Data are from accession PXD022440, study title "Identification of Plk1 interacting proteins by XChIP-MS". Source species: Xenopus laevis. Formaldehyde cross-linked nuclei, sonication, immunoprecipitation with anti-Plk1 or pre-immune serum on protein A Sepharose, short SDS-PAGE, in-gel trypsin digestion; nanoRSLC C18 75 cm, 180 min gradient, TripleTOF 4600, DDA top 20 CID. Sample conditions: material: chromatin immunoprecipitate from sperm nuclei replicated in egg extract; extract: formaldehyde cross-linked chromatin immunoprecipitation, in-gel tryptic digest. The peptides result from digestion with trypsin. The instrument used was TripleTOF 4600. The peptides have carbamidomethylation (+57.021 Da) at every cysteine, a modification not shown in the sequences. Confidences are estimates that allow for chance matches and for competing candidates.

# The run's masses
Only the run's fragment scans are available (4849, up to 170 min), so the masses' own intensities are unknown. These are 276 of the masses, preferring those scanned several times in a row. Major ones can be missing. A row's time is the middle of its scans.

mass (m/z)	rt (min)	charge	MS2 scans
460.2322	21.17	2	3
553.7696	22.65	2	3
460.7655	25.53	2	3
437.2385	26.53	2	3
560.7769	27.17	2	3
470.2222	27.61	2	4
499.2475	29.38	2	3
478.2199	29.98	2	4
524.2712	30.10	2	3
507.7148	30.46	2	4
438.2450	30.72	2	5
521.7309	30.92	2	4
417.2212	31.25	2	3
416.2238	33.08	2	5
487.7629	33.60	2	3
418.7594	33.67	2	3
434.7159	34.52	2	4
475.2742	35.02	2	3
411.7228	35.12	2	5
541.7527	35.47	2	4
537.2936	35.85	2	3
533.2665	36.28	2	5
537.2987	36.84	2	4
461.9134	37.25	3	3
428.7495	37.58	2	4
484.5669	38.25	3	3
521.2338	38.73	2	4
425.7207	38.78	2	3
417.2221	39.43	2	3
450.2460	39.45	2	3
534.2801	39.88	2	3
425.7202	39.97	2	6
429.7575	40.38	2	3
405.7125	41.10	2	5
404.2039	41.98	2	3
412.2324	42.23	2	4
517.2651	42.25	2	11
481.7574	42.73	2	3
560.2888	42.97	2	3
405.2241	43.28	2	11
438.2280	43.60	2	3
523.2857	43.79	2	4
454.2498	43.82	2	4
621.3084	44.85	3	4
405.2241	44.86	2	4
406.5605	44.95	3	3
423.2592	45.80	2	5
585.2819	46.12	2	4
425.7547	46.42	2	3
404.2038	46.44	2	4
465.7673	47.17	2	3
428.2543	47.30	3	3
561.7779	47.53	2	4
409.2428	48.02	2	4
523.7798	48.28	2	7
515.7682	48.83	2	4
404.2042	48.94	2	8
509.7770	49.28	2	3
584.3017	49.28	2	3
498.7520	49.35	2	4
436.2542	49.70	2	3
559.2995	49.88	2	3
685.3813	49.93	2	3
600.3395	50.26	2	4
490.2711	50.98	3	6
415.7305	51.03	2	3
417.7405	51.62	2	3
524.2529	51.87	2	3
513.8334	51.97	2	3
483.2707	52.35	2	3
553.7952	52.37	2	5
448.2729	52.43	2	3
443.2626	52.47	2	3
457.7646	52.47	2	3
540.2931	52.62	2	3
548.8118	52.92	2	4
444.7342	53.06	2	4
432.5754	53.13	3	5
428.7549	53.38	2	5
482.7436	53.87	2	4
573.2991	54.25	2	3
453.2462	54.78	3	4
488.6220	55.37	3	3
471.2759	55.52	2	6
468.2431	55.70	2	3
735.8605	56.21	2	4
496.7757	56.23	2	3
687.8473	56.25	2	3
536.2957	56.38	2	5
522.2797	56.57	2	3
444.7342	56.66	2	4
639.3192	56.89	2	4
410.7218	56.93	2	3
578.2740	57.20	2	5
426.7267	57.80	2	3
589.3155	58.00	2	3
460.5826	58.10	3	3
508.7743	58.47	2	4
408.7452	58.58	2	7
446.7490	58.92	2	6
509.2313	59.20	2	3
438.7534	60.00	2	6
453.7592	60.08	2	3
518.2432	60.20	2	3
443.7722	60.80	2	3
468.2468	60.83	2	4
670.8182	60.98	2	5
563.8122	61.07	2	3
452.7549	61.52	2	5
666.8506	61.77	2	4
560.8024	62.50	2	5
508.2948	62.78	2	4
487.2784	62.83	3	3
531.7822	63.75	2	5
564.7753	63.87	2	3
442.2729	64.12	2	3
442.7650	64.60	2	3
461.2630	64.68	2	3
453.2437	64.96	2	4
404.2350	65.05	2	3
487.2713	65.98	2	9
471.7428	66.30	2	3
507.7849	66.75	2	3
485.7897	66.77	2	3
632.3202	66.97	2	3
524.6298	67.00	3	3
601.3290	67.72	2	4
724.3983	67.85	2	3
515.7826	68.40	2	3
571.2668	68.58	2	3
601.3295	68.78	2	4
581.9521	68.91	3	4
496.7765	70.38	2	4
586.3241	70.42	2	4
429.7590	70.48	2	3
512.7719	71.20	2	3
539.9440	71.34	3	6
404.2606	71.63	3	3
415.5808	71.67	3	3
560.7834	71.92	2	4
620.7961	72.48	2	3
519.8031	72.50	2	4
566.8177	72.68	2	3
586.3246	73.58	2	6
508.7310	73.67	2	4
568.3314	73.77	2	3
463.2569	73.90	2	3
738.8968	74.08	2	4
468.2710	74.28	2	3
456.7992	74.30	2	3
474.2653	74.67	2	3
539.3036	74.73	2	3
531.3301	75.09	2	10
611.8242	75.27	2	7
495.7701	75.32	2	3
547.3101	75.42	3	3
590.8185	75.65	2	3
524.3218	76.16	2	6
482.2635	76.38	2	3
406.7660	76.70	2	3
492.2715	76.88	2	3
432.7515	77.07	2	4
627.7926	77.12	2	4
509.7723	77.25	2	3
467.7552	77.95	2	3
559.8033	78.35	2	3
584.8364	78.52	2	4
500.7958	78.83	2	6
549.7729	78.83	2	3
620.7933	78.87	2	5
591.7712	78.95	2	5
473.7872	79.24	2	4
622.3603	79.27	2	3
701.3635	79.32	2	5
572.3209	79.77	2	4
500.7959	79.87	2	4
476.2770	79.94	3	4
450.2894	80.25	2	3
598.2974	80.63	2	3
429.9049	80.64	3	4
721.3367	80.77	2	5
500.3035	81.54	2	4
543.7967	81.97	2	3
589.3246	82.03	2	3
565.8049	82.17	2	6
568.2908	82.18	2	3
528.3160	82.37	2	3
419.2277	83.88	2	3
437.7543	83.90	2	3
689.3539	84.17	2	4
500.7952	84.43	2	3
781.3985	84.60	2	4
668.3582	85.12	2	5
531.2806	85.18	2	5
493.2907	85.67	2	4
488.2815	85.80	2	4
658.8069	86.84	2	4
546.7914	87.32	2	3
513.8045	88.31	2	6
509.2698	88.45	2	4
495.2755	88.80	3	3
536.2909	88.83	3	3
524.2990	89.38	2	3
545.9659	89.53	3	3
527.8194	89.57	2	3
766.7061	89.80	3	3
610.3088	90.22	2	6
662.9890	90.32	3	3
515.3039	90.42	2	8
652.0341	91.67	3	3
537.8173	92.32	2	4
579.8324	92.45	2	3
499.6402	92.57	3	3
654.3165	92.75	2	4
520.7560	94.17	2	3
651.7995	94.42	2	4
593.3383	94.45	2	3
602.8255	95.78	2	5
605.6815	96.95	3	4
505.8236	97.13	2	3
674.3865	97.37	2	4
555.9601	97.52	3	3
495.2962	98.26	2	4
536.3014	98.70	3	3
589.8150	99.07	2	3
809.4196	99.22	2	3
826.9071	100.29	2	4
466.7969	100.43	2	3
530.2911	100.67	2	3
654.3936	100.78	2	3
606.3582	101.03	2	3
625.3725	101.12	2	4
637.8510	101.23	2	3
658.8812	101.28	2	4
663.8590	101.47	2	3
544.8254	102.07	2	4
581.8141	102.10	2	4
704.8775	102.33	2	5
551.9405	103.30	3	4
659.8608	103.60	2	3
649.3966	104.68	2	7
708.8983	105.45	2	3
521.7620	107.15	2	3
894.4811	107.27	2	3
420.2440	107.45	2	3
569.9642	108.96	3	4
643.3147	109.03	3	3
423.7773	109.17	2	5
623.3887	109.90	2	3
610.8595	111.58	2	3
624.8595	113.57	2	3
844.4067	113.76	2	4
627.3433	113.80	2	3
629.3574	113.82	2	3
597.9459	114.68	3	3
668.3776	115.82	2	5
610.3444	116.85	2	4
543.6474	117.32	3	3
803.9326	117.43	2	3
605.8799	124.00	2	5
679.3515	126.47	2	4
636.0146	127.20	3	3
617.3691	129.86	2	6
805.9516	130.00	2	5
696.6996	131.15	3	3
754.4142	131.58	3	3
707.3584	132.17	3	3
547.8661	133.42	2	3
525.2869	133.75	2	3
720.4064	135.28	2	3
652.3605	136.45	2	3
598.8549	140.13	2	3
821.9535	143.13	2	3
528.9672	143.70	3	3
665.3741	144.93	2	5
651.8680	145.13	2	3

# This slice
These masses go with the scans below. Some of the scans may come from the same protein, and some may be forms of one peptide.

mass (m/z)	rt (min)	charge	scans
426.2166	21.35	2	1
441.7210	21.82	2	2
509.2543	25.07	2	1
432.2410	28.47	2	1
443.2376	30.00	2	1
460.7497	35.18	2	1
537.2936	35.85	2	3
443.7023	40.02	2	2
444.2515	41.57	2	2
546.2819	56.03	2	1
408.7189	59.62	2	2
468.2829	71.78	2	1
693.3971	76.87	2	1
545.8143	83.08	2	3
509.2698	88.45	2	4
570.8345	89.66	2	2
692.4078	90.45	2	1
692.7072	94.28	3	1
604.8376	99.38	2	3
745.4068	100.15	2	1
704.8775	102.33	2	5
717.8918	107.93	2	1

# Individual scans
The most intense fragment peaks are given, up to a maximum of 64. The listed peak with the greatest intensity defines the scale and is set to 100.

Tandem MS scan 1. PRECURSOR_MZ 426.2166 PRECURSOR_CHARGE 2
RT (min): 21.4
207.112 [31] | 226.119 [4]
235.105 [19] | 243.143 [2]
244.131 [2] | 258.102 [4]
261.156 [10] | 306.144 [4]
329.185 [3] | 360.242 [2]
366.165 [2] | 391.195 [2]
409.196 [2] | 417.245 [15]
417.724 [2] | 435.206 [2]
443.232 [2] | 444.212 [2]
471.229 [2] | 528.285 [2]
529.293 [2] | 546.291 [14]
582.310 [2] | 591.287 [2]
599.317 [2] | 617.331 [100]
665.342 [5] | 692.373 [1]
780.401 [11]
Best candidate: AYAEGVNK
Probability correct: 99%
Fragment matches: 207.112 -> a2; 235.105 -> b2; 244.131 -> y2-NH3; 261.156 -> y2; 306.144 -> b3; 417.245 -> y4; 528.285 -> y5-H2O; 546.291 -> y5; 591.287 -> b6; 599.317 -> y6-H2O; 617.331 -> y6; 780.401 -> y7

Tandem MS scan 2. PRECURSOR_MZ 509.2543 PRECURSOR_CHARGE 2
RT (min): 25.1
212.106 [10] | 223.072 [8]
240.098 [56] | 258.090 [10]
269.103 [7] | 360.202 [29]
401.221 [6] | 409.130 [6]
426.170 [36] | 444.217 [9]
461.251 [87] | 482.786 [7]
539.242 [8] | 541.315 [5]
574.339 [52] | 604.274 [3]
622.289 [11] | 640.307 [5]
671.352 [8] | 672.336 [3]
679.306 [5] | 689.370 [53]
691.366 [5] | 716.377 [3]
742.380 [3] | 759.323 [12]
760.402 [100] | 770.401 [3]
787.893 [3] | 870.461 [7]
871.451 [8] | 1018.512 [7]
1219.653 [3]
Best candidate: EQADLTGQR
Probability correct: 99%
Fragment matches: 240.098 -> b2-H2O; 360.202 -> y3; 426.170 -> b4-H2O; 461.251 -> y4; 574.339 -> y5; 671.352 -> y6-H2O; 672.336 -> y6-NH3; 689.370 -> y6; 760.402 -> y7

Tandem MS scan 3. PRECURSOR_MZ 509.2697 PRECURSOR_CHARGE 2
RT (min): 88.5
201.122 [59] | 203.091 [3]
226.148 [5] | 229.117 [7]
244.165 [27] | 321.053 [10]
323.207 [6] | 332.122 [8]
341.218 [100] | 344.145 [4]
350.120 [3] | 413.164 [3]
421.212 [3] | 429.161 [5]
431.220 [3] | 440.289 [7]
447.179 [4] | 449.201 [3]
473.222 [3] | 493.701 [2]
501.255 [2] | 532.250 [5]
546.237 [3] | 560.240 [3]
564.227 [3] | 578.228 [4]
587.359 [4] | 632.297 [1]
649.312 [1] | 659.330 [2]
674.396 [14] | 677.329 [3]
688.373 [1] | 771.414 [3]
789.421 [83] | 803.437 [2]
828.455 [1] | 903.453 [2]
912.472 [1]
Best candidate: DIDSFVPPK
Probability correct: 99%
Fragment matches: 201.122 -> a2; 229.117 -> b2; 244.165 -> y2; 323.207 -> y3-H2O; 341.218 -> y3; 344.145 -> b3; 413.164 -> b4-H2O; 440.289 -> y4; 449.201 -> internal DSFV; 560.240 -> b5-H2O; 587.359 -> y5; 674.396 -> y6; 771.414 -> y7-H2O; 789.421 -> y7

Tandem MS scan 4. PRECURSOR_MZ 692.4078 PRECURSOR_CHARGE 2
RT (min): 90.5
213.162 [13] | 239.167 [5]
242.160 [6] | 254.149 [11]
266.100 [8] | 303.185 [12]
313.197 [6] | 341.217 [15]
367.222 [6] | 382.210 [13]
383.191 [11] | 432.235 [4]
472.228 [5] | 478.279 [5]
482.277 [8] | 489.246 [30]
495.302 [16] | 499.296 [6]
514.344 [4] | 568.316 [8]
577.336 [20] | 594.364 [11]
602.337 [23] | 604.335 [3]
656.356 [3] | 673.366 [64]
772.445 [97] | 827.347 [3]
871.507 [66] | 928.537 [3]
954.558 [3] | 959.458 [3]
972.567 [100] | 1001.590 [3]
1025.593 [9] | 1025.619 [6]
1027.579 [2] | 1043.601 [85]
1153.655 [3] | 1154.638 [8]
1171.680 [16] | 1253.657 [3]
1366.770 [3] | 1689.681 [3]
Best candidate: VLQATVVAIGEGAR
Probability correct: 99%
Fragment matches: 213.162 -> b2; 303.185 -> y3; 341.217 -> b3; 472.228 -> y5-NH3; 489.246 -> y5; 495.302 -> b5-H2O; 577.336 -> y12-H2O²⁺; 594.364 -> b6-H2O; 602.337 -> y6; 673.366 -> y7; 772.445 -> y8; 871.507 -> y9; 954.558 -> y10-H2O; 972.567 -> y10; 1025.593 -> y11-H2O; 1043.601 -> y11; 1153.655 -> y12-H2O; 1154.638 -> y12-NH3

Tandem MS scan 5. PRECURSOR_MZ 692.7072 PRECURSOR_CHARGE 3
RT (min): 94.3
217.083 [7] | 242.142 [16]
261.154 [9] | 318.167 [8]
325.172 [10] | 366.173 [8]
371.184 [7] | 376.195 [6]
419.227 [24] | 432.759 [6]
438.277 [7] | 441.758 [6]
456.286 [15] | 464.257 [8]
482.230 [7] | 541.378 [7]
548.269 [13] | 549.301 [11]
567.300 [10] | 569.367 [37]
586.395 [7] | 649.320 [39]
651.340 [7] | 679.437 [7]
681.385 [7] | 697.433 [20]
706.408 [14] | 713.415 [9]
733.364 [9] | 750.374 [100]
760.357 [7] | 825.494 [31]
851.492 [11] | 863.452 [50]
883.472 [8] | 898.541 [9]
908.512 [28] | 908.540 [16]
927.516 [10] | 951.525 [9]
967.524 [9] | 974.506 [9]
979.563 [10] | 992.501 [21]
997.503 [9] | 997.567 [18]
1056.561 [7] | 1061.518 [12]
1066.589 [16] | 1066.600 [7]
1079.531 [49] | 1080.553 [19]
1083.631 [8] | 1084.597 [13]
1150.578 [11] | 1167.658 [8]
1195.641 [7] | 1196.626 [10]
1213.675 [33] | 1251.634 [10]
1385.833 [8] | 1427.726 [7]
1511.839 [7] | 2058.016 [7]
Best candidate: KLDVLQQTASEITTETGNK
Probability correct: 99%
Fragment matches: 217.083 -> internal SE; 261.154 -> y2; 419.227 -> y4; 438.277 -> b4-H2O; 456.286 -> b4; 541.378 -> a5; 548.269 -> y5; 569.367 -> b5; 649.320 -> y6; 697.433 -> b6; 750.374 -> y7; 825.494 -> b7; 863.452 -> y8; 908.512 -> b8-H2O; 974.506 -> y18²⁺; 979.563 -> b9-H2O; 992.501 -> y9; 997.567 -> b9; 1061.518 -> y10-H2O; 1066.589 -> b10-H2O; 1079.531 -> y10; 1084.597 -> b10; 1150.578 -> y11; 1195.641 -> b11-H2O; 1196.626 -> b11-NH3; 1213.675 -> b11; 1251.634 -> y12

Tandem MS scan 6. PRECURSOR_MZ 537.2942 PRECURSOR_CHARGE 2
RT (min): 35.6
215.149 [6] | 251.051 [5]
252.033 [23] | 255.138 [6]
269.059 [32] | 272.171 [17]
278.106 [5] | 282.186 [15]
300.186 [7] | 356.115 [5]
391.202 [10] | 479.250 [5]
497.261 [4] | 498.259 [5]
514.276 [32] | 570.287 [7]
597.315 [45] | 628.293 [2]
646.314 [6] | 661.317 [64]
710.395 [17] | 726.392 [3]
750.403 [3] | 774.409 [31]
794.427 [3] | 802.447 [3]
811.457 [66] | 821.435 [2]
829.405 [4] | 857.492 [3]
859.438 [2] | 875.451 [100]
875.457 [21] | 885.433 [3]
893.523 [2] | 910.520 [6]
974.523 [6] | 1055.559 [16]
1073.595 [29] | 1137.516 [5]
Best candidate: VVTIM(ox)QNPR
Probability correct: 99%
Fragment matches: 272.171 -> y2; 282.186 -> b3-H2O; 300.186 -> b3; 479.250 -> y8-NH3²⁺; 514.276 -> y4; 597.315 -> y5-CH4SO; 661.317 -> y5; 774.409 -> y6; 875.451 -> y7; 910.520 -> y8-CH4SO; 974.523 -> y8

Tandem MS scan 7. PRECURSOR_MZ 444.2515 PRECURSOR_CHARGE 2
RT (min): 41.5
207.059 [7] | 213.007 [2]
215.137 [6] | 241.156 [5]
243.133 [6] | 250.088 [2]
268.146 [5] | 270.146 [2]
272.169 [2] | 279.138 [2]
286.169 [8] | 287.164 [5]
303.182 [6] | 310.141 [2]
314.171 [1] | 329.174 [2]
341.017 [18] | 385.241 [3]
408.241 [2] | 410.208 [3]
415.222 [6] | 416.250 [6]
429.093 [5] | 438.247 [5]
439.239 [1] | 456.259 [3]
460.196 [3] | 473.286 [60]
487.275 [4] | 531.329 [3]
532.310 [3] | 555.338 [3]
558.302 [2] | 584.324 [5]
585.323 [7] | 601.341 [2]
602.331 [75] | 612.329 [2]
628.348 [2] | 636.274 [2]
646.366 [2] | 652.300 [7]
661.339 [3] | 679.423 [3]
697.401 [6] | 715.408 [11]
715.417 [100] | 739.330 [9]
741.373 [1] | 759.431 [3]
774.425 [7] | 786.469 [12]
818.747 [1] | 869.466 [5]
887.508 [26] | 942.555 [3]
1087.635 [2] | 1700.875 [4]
Best candidate: TALEGIQR
Probability correct: 98%
Fragment matches: 303.182 -> y2; 314.171 -> internal ALE; 415.222 -> b4; 456.259 -> y4-NH3; 473.286 -> y4; 584.324 -> y5-H2O; 585.323 -> b6; 602.331 -> y5; 697.401 -> y6-H2O; 715.408 -> y6

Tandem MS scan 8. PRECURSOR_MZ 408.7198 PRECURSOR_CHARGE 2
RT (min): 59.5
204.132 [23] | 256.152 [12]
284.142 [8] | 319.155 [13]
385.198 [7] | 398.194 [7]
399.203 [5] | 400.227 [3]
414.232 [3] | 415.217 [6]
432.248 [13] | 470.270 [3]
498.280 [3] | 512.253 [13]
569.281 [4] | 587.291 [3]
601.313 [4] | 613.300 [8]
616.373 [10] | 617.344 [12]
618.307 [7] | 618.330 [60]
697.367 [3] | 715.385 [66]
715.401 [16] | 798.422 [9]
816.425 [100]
Best candidate: TPWLDGK
Probability correct: 99%
Fragment matches: 204.132 -> y2; 284.142 -> internal PW; 319.155 -> y3; 414.232 -> y4-H2O; 415.217 -> y4-NH3; 432.248 -> y4; 498.280 -> b4; 512.253 -> internal PWLD; 601.313 -> y5-NH3; 613.300 -> b5; 618.330 -> y5; 697.367 -> y6-H2O; 715.385 -> y6; 816.425 -> parent

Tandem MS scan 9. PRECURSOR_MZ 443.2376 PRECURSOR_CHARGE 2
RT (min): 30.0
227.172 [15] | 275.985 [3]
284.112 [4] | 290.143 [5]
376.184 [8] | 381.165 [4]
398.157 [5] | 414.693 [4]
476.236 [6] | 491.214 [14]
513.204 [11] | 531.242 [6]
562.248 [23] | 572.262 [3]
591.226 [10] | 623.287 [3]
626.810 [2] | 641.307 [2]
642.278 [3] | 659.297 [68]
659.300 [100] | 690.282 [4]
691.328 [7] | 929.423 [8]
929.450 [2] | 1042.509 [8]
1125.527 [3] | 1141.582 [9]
Best candidate: LIPADNDK
Probability correct: 99%
Fragment matches: 376.184 -> y3; 491.214 -> y4; 562.248 -> y5; 642.278 -> y6-NH3; 659.300 -> y6

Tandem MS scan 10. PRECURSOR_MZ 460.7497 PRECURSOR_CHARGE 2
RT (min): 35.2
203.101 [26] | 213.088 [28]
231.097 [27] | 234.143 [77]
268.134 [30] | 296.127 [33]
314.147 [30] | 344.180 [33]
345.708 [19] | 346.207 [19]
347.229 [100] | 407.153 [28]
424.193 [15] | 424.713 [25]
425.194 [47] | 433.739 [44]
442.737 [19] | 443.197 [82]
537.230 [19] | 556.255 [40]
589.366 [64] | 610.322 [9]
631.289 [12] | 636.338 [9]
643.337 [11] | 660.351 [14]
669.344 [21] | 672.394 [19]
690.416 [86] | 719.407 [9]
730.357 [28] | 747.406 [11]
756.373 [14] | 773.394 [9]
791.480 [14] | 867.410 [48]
Best candidate: ETTEIISK
Probability correct: 90%
Fragment matches: 203.101 -> a2; 213.088 -> b2-H2O; 231.097 -> b2; 234.143 -> y2; 344.180 -> internal TEI; 345.708 -> y6²⁺; 347.229 -> y3; 556.255 -> b5-H2O; 589.366 -> y5; 669.344 -> b6-H2O; 672.394 -> y6-H2O; 690.416 -> y6; 756.373 -> b7-H2O

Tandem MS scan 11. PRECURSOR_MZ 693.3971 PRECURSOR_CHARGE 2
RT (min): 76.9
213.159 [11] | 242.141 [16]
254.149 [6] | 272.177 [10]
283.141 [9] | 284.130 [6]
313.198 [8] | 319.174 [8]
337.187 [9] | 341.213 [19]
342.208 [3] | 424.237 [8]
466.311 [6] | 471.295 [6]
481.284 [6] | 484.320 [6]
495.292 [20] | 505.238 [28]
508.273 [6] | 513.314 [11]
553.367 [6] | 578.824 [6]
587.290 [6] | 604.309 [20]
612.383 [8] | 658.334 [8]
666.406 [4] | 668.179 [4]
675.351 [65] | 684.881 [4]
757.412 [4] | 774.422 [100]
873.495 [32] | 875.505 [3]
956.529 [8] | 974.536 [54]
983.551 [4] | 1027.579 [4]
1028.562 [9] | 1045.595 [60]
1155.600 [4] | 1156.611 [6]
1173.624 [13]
Best candidate: VLQATVVAVGEGSR
Probability correct: 99%
Fragment matches: 213.159 -> b2; 319.174 -> y3; 341.213 -> b3; 495.292 -> b5-H2O; 505.238 -> y5; 513.314 -> b5; 587.290 -> y6-NH3; 604.309 -> y6; 612.383 -> b6; 675.351 -> y7; 684.881 -> parent-NH3²⁺; 774.422 -> y8; 873.495 -> y9; 956.529 -> y10-H2O; 974.536 -> y10; 1027.579 -> y11-H2O; 1028.562 -> y11-NH3; 1155.600 -> y12-H2O; 1156.611 -> y12-NH3; 1173.624 -> y12

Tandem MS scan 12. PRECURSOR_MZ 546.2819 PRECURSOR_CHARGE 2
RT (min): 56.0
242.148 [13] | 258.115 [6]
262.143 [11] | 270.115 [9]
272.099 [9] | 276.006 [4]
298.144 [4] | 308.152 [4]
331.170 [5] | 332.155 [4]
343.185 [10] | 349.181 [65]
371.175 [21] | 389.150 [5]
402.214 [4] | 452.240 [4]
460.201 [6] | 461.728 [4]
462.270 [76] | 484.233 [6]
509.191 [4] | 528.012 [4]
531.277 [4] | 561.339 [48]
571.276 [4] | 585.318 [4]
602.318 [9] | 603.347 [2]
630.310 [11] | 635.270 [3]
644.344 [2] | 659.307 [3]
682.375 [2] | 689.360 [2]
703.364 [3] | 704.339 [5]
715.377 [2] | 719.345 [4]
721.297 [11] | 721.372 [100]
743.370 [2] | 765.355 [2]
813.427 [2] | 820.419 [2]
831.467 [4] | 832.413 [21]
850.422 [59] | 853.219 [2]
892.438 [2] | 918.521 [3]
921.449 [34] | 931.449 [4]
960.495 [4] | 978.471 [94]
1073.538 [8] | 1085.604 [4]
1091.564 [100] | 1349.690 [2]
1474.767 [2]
Best candidate: LGAECVISSR
Probability correct: 99%
Fragment matches: 242.148 -> b3; 331.170 -> y3-H2O; 332.155 -> y3-NH3; 349.181 -> y3; 389.150 -> internal ECV; 462.270 -> y4; 561.339 -> y5; 703.364 -> y6-H2O; 704.339 -> y6-NH3; 721.372 -> y6; 743.370 -> b7; 832.413 -> y7-H2O; 850.422 -> y7; 921.449 -> y8; 978.471 -> y9

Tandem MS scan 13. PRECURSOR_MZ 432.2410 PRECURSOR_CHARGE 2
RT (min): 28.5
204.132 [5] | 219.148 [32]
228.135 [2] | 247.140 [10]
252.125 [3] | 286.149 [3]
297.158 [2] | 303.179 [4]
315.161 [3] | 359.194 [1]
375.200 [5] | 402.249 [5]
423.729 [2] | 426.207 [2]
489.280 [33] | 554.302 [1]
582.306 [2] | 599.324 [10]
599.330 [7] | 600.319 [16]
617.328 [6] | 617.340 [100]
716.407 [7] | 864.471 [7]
Best candidate: FVQSVQR
Probability correct: 99%
Fragment matches: 219.148 -> a2; 228.135 -> internal VQ; 286.149 -> y2-NH3; 303.179 -> y2; 375.200 -> b3; 402.249 -> y3; 423.729 -> parent-NH3²⁺; 489.280 -> y4; 599.324 -> y5-H2O; 600.319 -> y5-NH3; 617.340 -> y5; 716.407 -> y6

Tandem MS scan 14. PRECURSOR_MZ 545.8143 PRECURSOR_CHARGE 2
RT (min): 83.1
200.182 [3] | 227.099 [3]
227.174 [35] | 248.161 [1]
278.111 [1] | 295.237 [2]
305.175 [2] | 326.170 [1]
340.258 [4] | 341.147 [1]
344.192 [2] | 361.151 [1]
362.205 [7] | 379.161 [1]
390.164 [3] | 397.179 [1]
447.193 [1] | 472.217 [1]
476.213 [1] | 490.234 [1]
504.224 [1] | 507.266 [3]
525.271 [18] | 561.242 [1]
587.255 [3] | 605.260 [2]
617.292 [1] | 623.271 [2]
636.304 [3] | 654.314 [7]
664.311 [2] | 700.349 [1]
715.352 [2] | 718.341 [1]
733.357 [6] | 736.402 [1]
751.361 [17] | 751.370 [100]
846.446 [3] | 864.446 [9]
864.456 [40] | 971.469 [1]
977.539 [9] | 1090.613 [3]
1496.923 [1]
Best candidate: ILLPEYGGTK
Probability correct: 99%
Fragment matches: 227.174 -> b2; 248.161 -> y2; 340.258 -> b3; 344.192 -> y4-H2O; 362.205 -> y4; 379.161 -> internal YGGT; 390.164 -> internal PEY; 507.266 -> y5-H2O; 525.271 -> y5; 605.260 -> internal PEYGGT; 636.304 -> y6-H2O; 654.314 -> y6; 733.357 -> y7-H2O; 751.361 -> y7; 846.446 -> y8-H2O; 864.446 -> y8; 977.539 -> y9; 1090.613 -> parent

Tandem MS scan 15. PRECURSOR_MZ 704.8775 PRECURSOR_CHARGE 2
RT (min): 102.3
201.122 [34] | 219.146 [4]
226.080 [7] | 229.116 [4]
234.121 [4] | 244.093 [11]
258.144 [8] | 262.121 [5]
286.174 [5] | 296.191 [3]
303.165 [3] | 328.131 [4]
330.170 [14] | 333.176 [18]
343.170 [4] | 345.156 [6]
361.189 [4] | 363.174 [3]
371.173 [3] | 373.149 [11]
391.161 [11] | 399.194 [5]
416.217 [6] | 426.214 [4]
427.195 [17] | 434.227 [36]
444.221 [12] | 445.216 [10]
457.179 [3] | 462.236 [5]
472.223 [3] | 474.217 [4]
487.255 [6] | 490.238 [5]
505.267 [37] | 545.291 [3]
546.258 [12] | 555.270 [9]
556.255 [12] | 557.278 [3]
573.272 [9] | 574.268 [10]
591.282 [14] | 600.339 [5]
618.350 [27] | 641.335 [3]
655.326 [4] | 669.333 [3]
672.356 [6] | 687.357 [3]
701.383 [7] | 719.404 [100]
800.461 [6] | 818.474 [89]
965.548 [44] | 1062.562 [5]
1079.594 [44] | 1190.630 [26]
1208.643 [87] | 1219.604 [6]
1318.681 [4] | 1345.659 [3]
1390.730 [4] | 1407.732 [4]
Best candidate: TVENFVTLATGEK
Probability correct: 99%
Fragment matches: 201.122 -> b2; 244.093 -> internal EN; 258.144 -> y2-H2O; 262.121 -> internal NF; 330.170 -> b3; 333.176 -> y3; 361.189 -> internal NFV; 416.217 -> y4-H2O; 427.195 -> b4-NH3; 434.227 -> y4; 444.221 -> b4; 487.255 -> y5-H2O; 490.238 -> internal VENF; 505.267 -> y5; 573.272 -> b5-H2O; 574.268 -> b5-NH3; 591.282 -> b5; 600.339 -> y6-H2O; 618.350 -> y6; 672.356 -> b6-H2O; 701.383 -> y7-H2O; 719.404 -> y7; 800.461 -> y8-H2O; 818.474 -> y8; 965.548 -> y9; 1062.562 -> y10-NH3; 1079.594 -> y10; 1190.630 -> y11-H2O; 1208.643 -> y11

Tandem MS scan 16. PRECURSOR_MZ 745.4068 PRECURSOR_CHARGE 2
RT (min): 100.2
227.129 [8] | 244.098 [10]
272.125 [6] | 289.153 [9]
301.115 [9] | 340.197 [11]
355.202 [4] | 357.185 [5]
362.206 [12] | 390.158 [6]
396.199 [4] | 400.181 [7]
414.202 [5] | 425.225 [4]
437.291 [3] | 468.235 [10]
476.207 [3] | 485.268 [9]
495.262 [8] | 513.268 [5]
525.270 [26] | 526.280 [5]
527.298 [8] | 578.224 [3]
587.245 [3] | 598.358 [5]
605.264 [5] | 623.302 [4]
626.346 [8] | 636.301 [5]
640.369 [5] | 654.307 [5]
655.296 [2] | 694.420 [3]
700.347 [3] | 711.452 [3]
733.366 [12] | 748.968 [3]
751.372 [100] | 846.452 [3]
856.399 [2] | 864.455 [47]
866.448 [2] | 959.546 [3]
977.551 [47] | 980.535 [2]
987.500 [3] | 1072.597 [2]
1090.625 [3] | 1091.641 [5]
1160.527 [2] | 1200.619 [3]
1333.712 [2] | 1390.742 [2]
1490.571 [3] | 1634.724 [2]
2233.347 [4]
Compared with scan 14, the neutral mass is about 399.18 Da heavier. Shared peaks include that scan's y4, y5, y6, y7, y8 and y9. Moved by the same mass: that scan's b2 to 626.346 (b6 here).
Best candidate: VGDQILLPEYGGTK
Probability correct: 99%
Fragment matches: 272.125 -> b3; 301.115 -> internal GDQ; 362.206 -> y4; 400.181 -> b4; 414.202 -> internal GDQI; 495.262 -> b5-H2O; 513.268 -> b5; 525.270 -> y5; 598.358 -> a6; 605.264 -> internal PEYGGT; 626.346 -> b6; 636.301 -> y6-H2O; 654.307 -> y6; 733.366 -> y7-H2O; 751.372 -> y7; 846.452 -> y8-H2O; 864.455 -> y8; 977.551 -> y9; 1072.597 -> y10-H2O; 1090.625 -> y10; 1333.712 -> y12; 1390.742 -> y13

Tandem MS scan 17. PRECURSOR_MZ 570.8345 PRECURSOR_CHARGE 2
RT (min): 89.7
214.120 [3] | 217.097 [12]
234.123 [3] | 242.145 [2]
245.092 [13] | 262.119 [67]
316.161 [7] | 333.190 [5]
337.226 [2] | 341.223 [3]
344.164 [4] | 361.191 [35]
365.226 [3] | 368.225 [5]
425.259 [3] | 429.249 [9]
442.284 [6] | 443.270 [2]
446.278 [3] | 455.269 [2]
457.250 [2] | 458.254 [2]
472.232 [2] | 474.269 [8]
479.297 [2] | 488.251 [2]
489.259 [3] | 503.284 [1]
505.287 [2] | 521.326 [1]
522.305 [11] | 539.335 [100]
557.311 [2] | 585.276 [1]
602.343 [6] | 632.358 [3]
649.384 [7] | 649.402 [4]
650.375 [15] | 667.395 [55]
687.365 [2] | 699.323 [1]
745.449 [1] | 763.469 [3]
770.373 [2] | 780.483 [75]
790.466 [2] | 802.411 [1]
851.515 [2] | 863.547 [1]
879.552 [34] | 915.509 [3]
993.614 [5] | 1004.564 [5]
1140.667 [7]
Best candidate: FNVIQPGPIR
Probability correct: 99%
Fragment matches: 214.120 -> internal NV; 234.123 -> a2; 245.092 -> b2-NH3; 262.119 -> b2; 333.190 -> a3; 341.223 -> internal VIQ; 344.164 -> b3-NH3; 361.191 -> b3; 425.259 -> y4-NH3; 442.284 -> y4; 446.278 -> a4; 455.269 -> internal NVIQ; 457.250 -> b4-NH3; 474.269 -> b4; 522.305 -> y5-NH3; 539.335 -> y5; 602.343 -> b5; 650.375 -> y6-NH3; 667.395 -> y6; 780.483 -> y7; 879.552 -> y8; 1140.667 -> parent

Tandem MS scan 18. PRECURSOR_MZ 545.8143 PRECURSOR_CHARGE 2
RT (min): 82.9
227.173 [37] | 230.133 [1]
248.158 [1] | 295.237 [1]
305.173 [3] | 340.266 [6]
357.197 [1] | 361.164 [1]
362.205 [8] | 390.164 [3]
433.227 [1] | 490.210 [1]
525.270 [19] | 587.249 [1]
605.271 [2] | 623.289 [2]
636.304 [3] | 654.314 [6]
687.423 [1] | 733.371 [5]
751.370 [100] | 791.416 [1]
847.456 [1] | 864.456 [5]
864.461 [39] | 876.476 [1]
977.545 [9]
The same precursor as scan 14 and at about the same time. Recurring here: that scan's b3, y2, y4, y5, y6, y7, y8 and y9.
Best candidate: ILLPEYGGTK
Probability correct: 99%
Fragment matches: 227.173 -> b2; 248.158 -> y2; 340.266 -> b3; 362.205 -> y4; 525.270 -> y5; 636.304 -> y6-H2O; 654.314 -> y6; 733.371 -> y7-H2O; 751.370 -> y7; 864.456 -> y8; 977.545 -> y9

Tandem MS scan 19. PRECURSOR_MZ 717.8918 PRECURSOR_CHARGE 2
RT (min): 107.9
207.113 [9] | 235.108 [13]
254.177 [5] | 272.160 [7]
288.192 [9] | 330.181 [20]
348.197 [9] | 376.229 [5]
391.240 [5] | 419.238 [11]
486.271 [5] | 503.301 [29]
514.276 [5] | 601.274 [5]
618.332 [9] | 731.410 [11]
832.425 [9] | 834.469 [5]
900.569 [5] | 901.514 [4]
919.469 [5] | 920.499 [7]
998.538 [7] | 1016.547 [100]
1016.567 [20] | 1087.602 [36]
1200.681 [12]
Best candidate: FSIAPSTIDQSLR
Probability correct: 99%
Fragment matches: 207.113 -> a2; 235.108 -> b2; 330.181 -> b3-H2O; 348.197 -> b3; 391.240 -> a4; 419.238 -> b4; 486.271 -> y4-NH3; 503.301 -> y4; 618.332 -> y5; 731.410 -> y6; 919.469 -> y8; 998.538 -> y9-H2O; 1016.547 -> y9; 1087.602 -> y10; 1200.681 -> y11

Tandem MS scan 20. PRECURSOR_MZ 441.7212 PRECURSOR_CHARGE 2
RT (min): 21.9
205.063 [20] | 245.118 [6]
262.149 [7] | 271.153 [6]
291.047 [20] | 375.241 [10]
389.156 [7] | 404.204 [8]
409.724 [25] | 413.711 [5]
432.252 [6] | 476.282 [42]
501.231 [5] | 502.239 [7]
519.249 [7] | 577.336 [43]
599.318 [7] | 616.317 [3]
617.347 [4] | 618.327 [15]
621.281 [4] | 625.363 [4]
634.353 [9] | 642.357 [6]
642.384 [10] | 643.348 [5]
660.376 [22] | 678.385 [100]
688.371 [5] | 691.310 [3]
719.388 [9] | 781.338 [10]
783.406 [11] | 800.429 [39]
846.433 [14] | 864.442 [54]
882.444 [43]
Best candidate: GM(ox)TTTLSR
Probability correct: 99%
Fragment matches: 205.063 -> b2; 262.149 -> y2; 375.241 -> y3; 389.156 -> b4-H2O; 404.204 -> y7-H2O²⁺; 409.724 -> parent-CH4SO²⁺; 476.282 -> y4; 577.336 -> y5; 621.281 -> b6; 660.376 -> y6-H2O; 678.385 -> y6

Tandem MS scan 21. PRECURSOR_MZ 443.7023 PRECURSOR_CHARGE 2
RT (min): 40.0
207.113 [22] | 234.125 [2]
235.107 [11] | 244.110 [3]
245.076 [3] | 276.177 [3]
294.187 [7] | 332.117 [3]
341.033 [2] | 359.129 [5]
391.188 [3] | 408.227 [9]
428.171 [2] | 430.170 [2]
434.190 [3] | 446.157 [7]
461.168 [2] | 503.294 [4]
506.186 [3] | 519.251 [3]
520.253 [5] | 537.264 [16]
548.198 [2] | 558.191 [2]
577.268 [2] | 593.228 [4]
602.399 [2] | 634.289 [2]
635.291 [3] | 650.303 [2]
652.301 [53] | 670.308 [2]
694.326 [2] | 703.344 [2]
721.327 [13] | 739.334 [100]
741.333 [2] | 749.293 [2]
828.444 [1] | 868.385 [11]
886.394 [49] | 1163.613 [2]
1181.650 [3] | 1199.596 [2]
Best candidate: FSDENFK
Probability correct: 99%
Fragment matches: 207.113 -> a2; 235.107 -> b2; 294.187 -> y2; 408.227 -> y3; 446.157 -> internal SDEN; 461.168 -> b4-H2O; 519.251 -> y4-H2O; 520.253 -> y4-NH3; 537.264 -> y4; 593.228 -> b5; 634.289 -> y5-H2O; 652.301 -> y5; 721.327 -> y6-H2O; 739.334 -> y6

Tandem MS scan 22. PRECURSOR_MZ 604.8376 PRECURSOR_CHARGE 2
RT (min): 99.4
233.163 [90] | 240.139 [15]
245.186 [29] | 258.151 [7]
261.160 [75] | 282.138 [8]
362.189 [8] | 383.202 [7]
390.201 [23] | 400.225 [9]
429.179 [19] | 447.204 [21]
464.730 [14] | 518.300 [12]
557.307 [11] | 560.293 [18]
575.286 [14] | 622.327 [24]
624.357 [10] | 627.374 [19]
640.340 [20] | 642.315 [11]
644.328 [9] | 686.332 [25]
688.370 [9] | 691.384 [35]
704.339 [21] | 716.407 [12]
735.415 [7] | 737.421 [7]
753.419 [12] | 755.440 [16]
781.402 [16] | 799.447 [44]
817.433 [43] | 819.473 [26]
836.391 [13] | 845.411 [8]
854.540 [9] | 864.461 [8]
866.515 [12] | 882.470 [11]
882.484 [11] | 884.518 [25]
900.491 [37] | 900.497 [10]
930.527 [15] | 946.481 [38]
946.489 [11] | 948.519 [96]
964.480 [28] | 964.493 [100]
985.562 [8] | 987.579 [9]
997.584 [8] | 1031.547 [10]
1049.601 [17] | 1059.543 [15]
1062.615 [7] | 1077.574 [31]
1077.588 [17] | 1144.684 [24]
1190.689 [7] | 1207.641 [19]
Best candidate: FLEKPTTM(ox)LL
Probability correct: 99%
Fragment matches: 233.163 -> a2; 245.186 -> y2; 261.160 -> b2; 390.201 -> b3; 400.225 -> b7-H2O²⁺; 518.300 -> b4; 627.374 -> y6-CH4SO; 716.407 -> b6; 799.447 -> b7-H2O; 817.433 -> b7; 819.473 -> y7; 884.518 -> y8-CH4SO; 900.491 -> b8-CH4SO; 946.481 -> b8-H2O; 948.519 -> y8; 964.480 -> b8; 1059.543 -> b9-H2O; 1077.574 -> b9

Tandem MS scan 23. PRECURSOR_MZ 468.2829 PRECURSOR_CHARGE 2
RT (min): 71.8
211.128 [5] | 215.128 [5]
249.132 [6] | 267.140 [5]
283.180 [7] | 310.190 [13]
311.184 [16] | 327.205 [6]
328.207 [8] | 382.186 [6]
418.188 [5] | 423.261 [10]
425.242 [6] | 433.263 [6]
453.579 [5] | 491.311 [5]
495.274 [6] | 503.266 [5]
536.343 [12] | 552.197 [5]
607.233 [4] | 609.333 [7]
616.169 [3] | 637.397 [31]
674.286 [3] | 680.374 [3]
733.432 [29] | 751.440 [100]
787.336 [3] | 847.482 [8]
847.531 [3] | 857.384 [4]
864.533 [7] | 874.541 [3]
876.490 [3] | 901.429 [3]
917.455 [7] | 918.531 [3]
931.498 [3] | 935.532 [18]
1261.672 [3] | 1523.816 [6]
Best candidate: ALNTILYK
Probability correct: 99%
Fragment matches: 310.190 -> y5-H2O²⁺; 423.261 -> y3; 536.343 -> y4; 637.397 -> y5; 733.432 -> y6-H2O; 751.440 -> y6; 847.482 -> y7-NH3; 864.533 -> y7

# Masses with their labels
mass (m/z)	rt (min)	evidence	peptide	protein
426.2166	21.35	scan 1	AYAEGVNK	cs
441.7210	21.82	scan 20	GM(ox)TTTLSR	decr1.L
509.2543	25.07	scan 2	EQADLTGQR	pgam5
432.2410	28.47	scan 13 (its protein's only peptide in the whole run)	FVQSVQR	birc5.1-b (rests on one peptide)
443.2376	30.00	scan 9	LIPADNDK	a variant or close relative of dlat.L
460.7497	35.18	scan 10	ETTEIISK	pgam5
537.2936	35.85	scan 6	VVTIM(ox)QNPR	rps18.L
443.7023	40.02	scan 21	FSDENFK	ppib.S
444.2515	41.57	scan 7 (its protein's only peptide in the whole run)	TALEGIQR	ndufa11.L (rests on one peptide)
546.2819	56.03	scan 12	LGAECVISSR	decr1.L
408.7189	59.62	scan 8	TPWLDGK	ppib.S
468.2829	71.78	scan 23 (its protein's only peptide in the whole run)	ALNTILYK	rbfa.S (rests on one peptide)
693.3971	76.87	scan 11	VLQATVVAVGEGSR	hspe1.S
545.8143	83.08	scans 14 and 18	ILLPEYGGTK	hspe1.S
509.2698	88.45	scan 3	DIDSFVPPK	dlat.L
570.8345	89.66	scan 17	FNVIQPGPIR	decr1.L
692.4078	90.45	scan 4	VLQATVVAIGEGAR	a variant or close relative of hspe1.S
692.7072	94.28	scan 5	KLDVLQQTASEITTETGNK	decr1.L
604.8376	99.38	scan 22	FLEKPTTM(ox)LL	dlat.L
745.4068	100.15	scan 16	VGDQILLPEYGGTK	hspe1.S
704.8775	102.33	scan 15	TVENFVTLATGEK	ppib.S
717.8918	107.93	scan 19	FSIAPSTIDQSLR	plk1

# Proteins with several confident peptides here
- Scans 2 and 10: 2 peptides of Serine/threonine-protein phosphatase PGAM5, mitochondrial (pgam5, Q5FWM4). These scans cover residues 113-121 and 142-149 of its 275 residues.
- Scans 3, 9 and 22: 3 peptides of Acetyltransferase component of pyruvate dehydrogenase complex (dlat.L, A0AUS4) or of its close relatives.
- Scans 4, 11, 14, 16 and 18: 4 peptides of 10 kDa heat shock protein, mitochondrial (hspe1.S, A0A974BV63) or of its close relatives.
- Scans 5, 12, 17 and 20: 4 peptides of 2,4-dienoyl-CoA reductase [(3E)-enoyl-CoA-producing], mitochondrial (decr1.L, A0A1L8FZF7). These scans cover residues 70-106 and 231-240 of its 331 residues.
- Scans 8, 15 and 21: 3 peptides of Peptidyl-prolyl cis-trans isomerase (ppib.S, Q5XGR3). These scans cover residues 72-84, 123-129 and 159-165 of its 216 residues.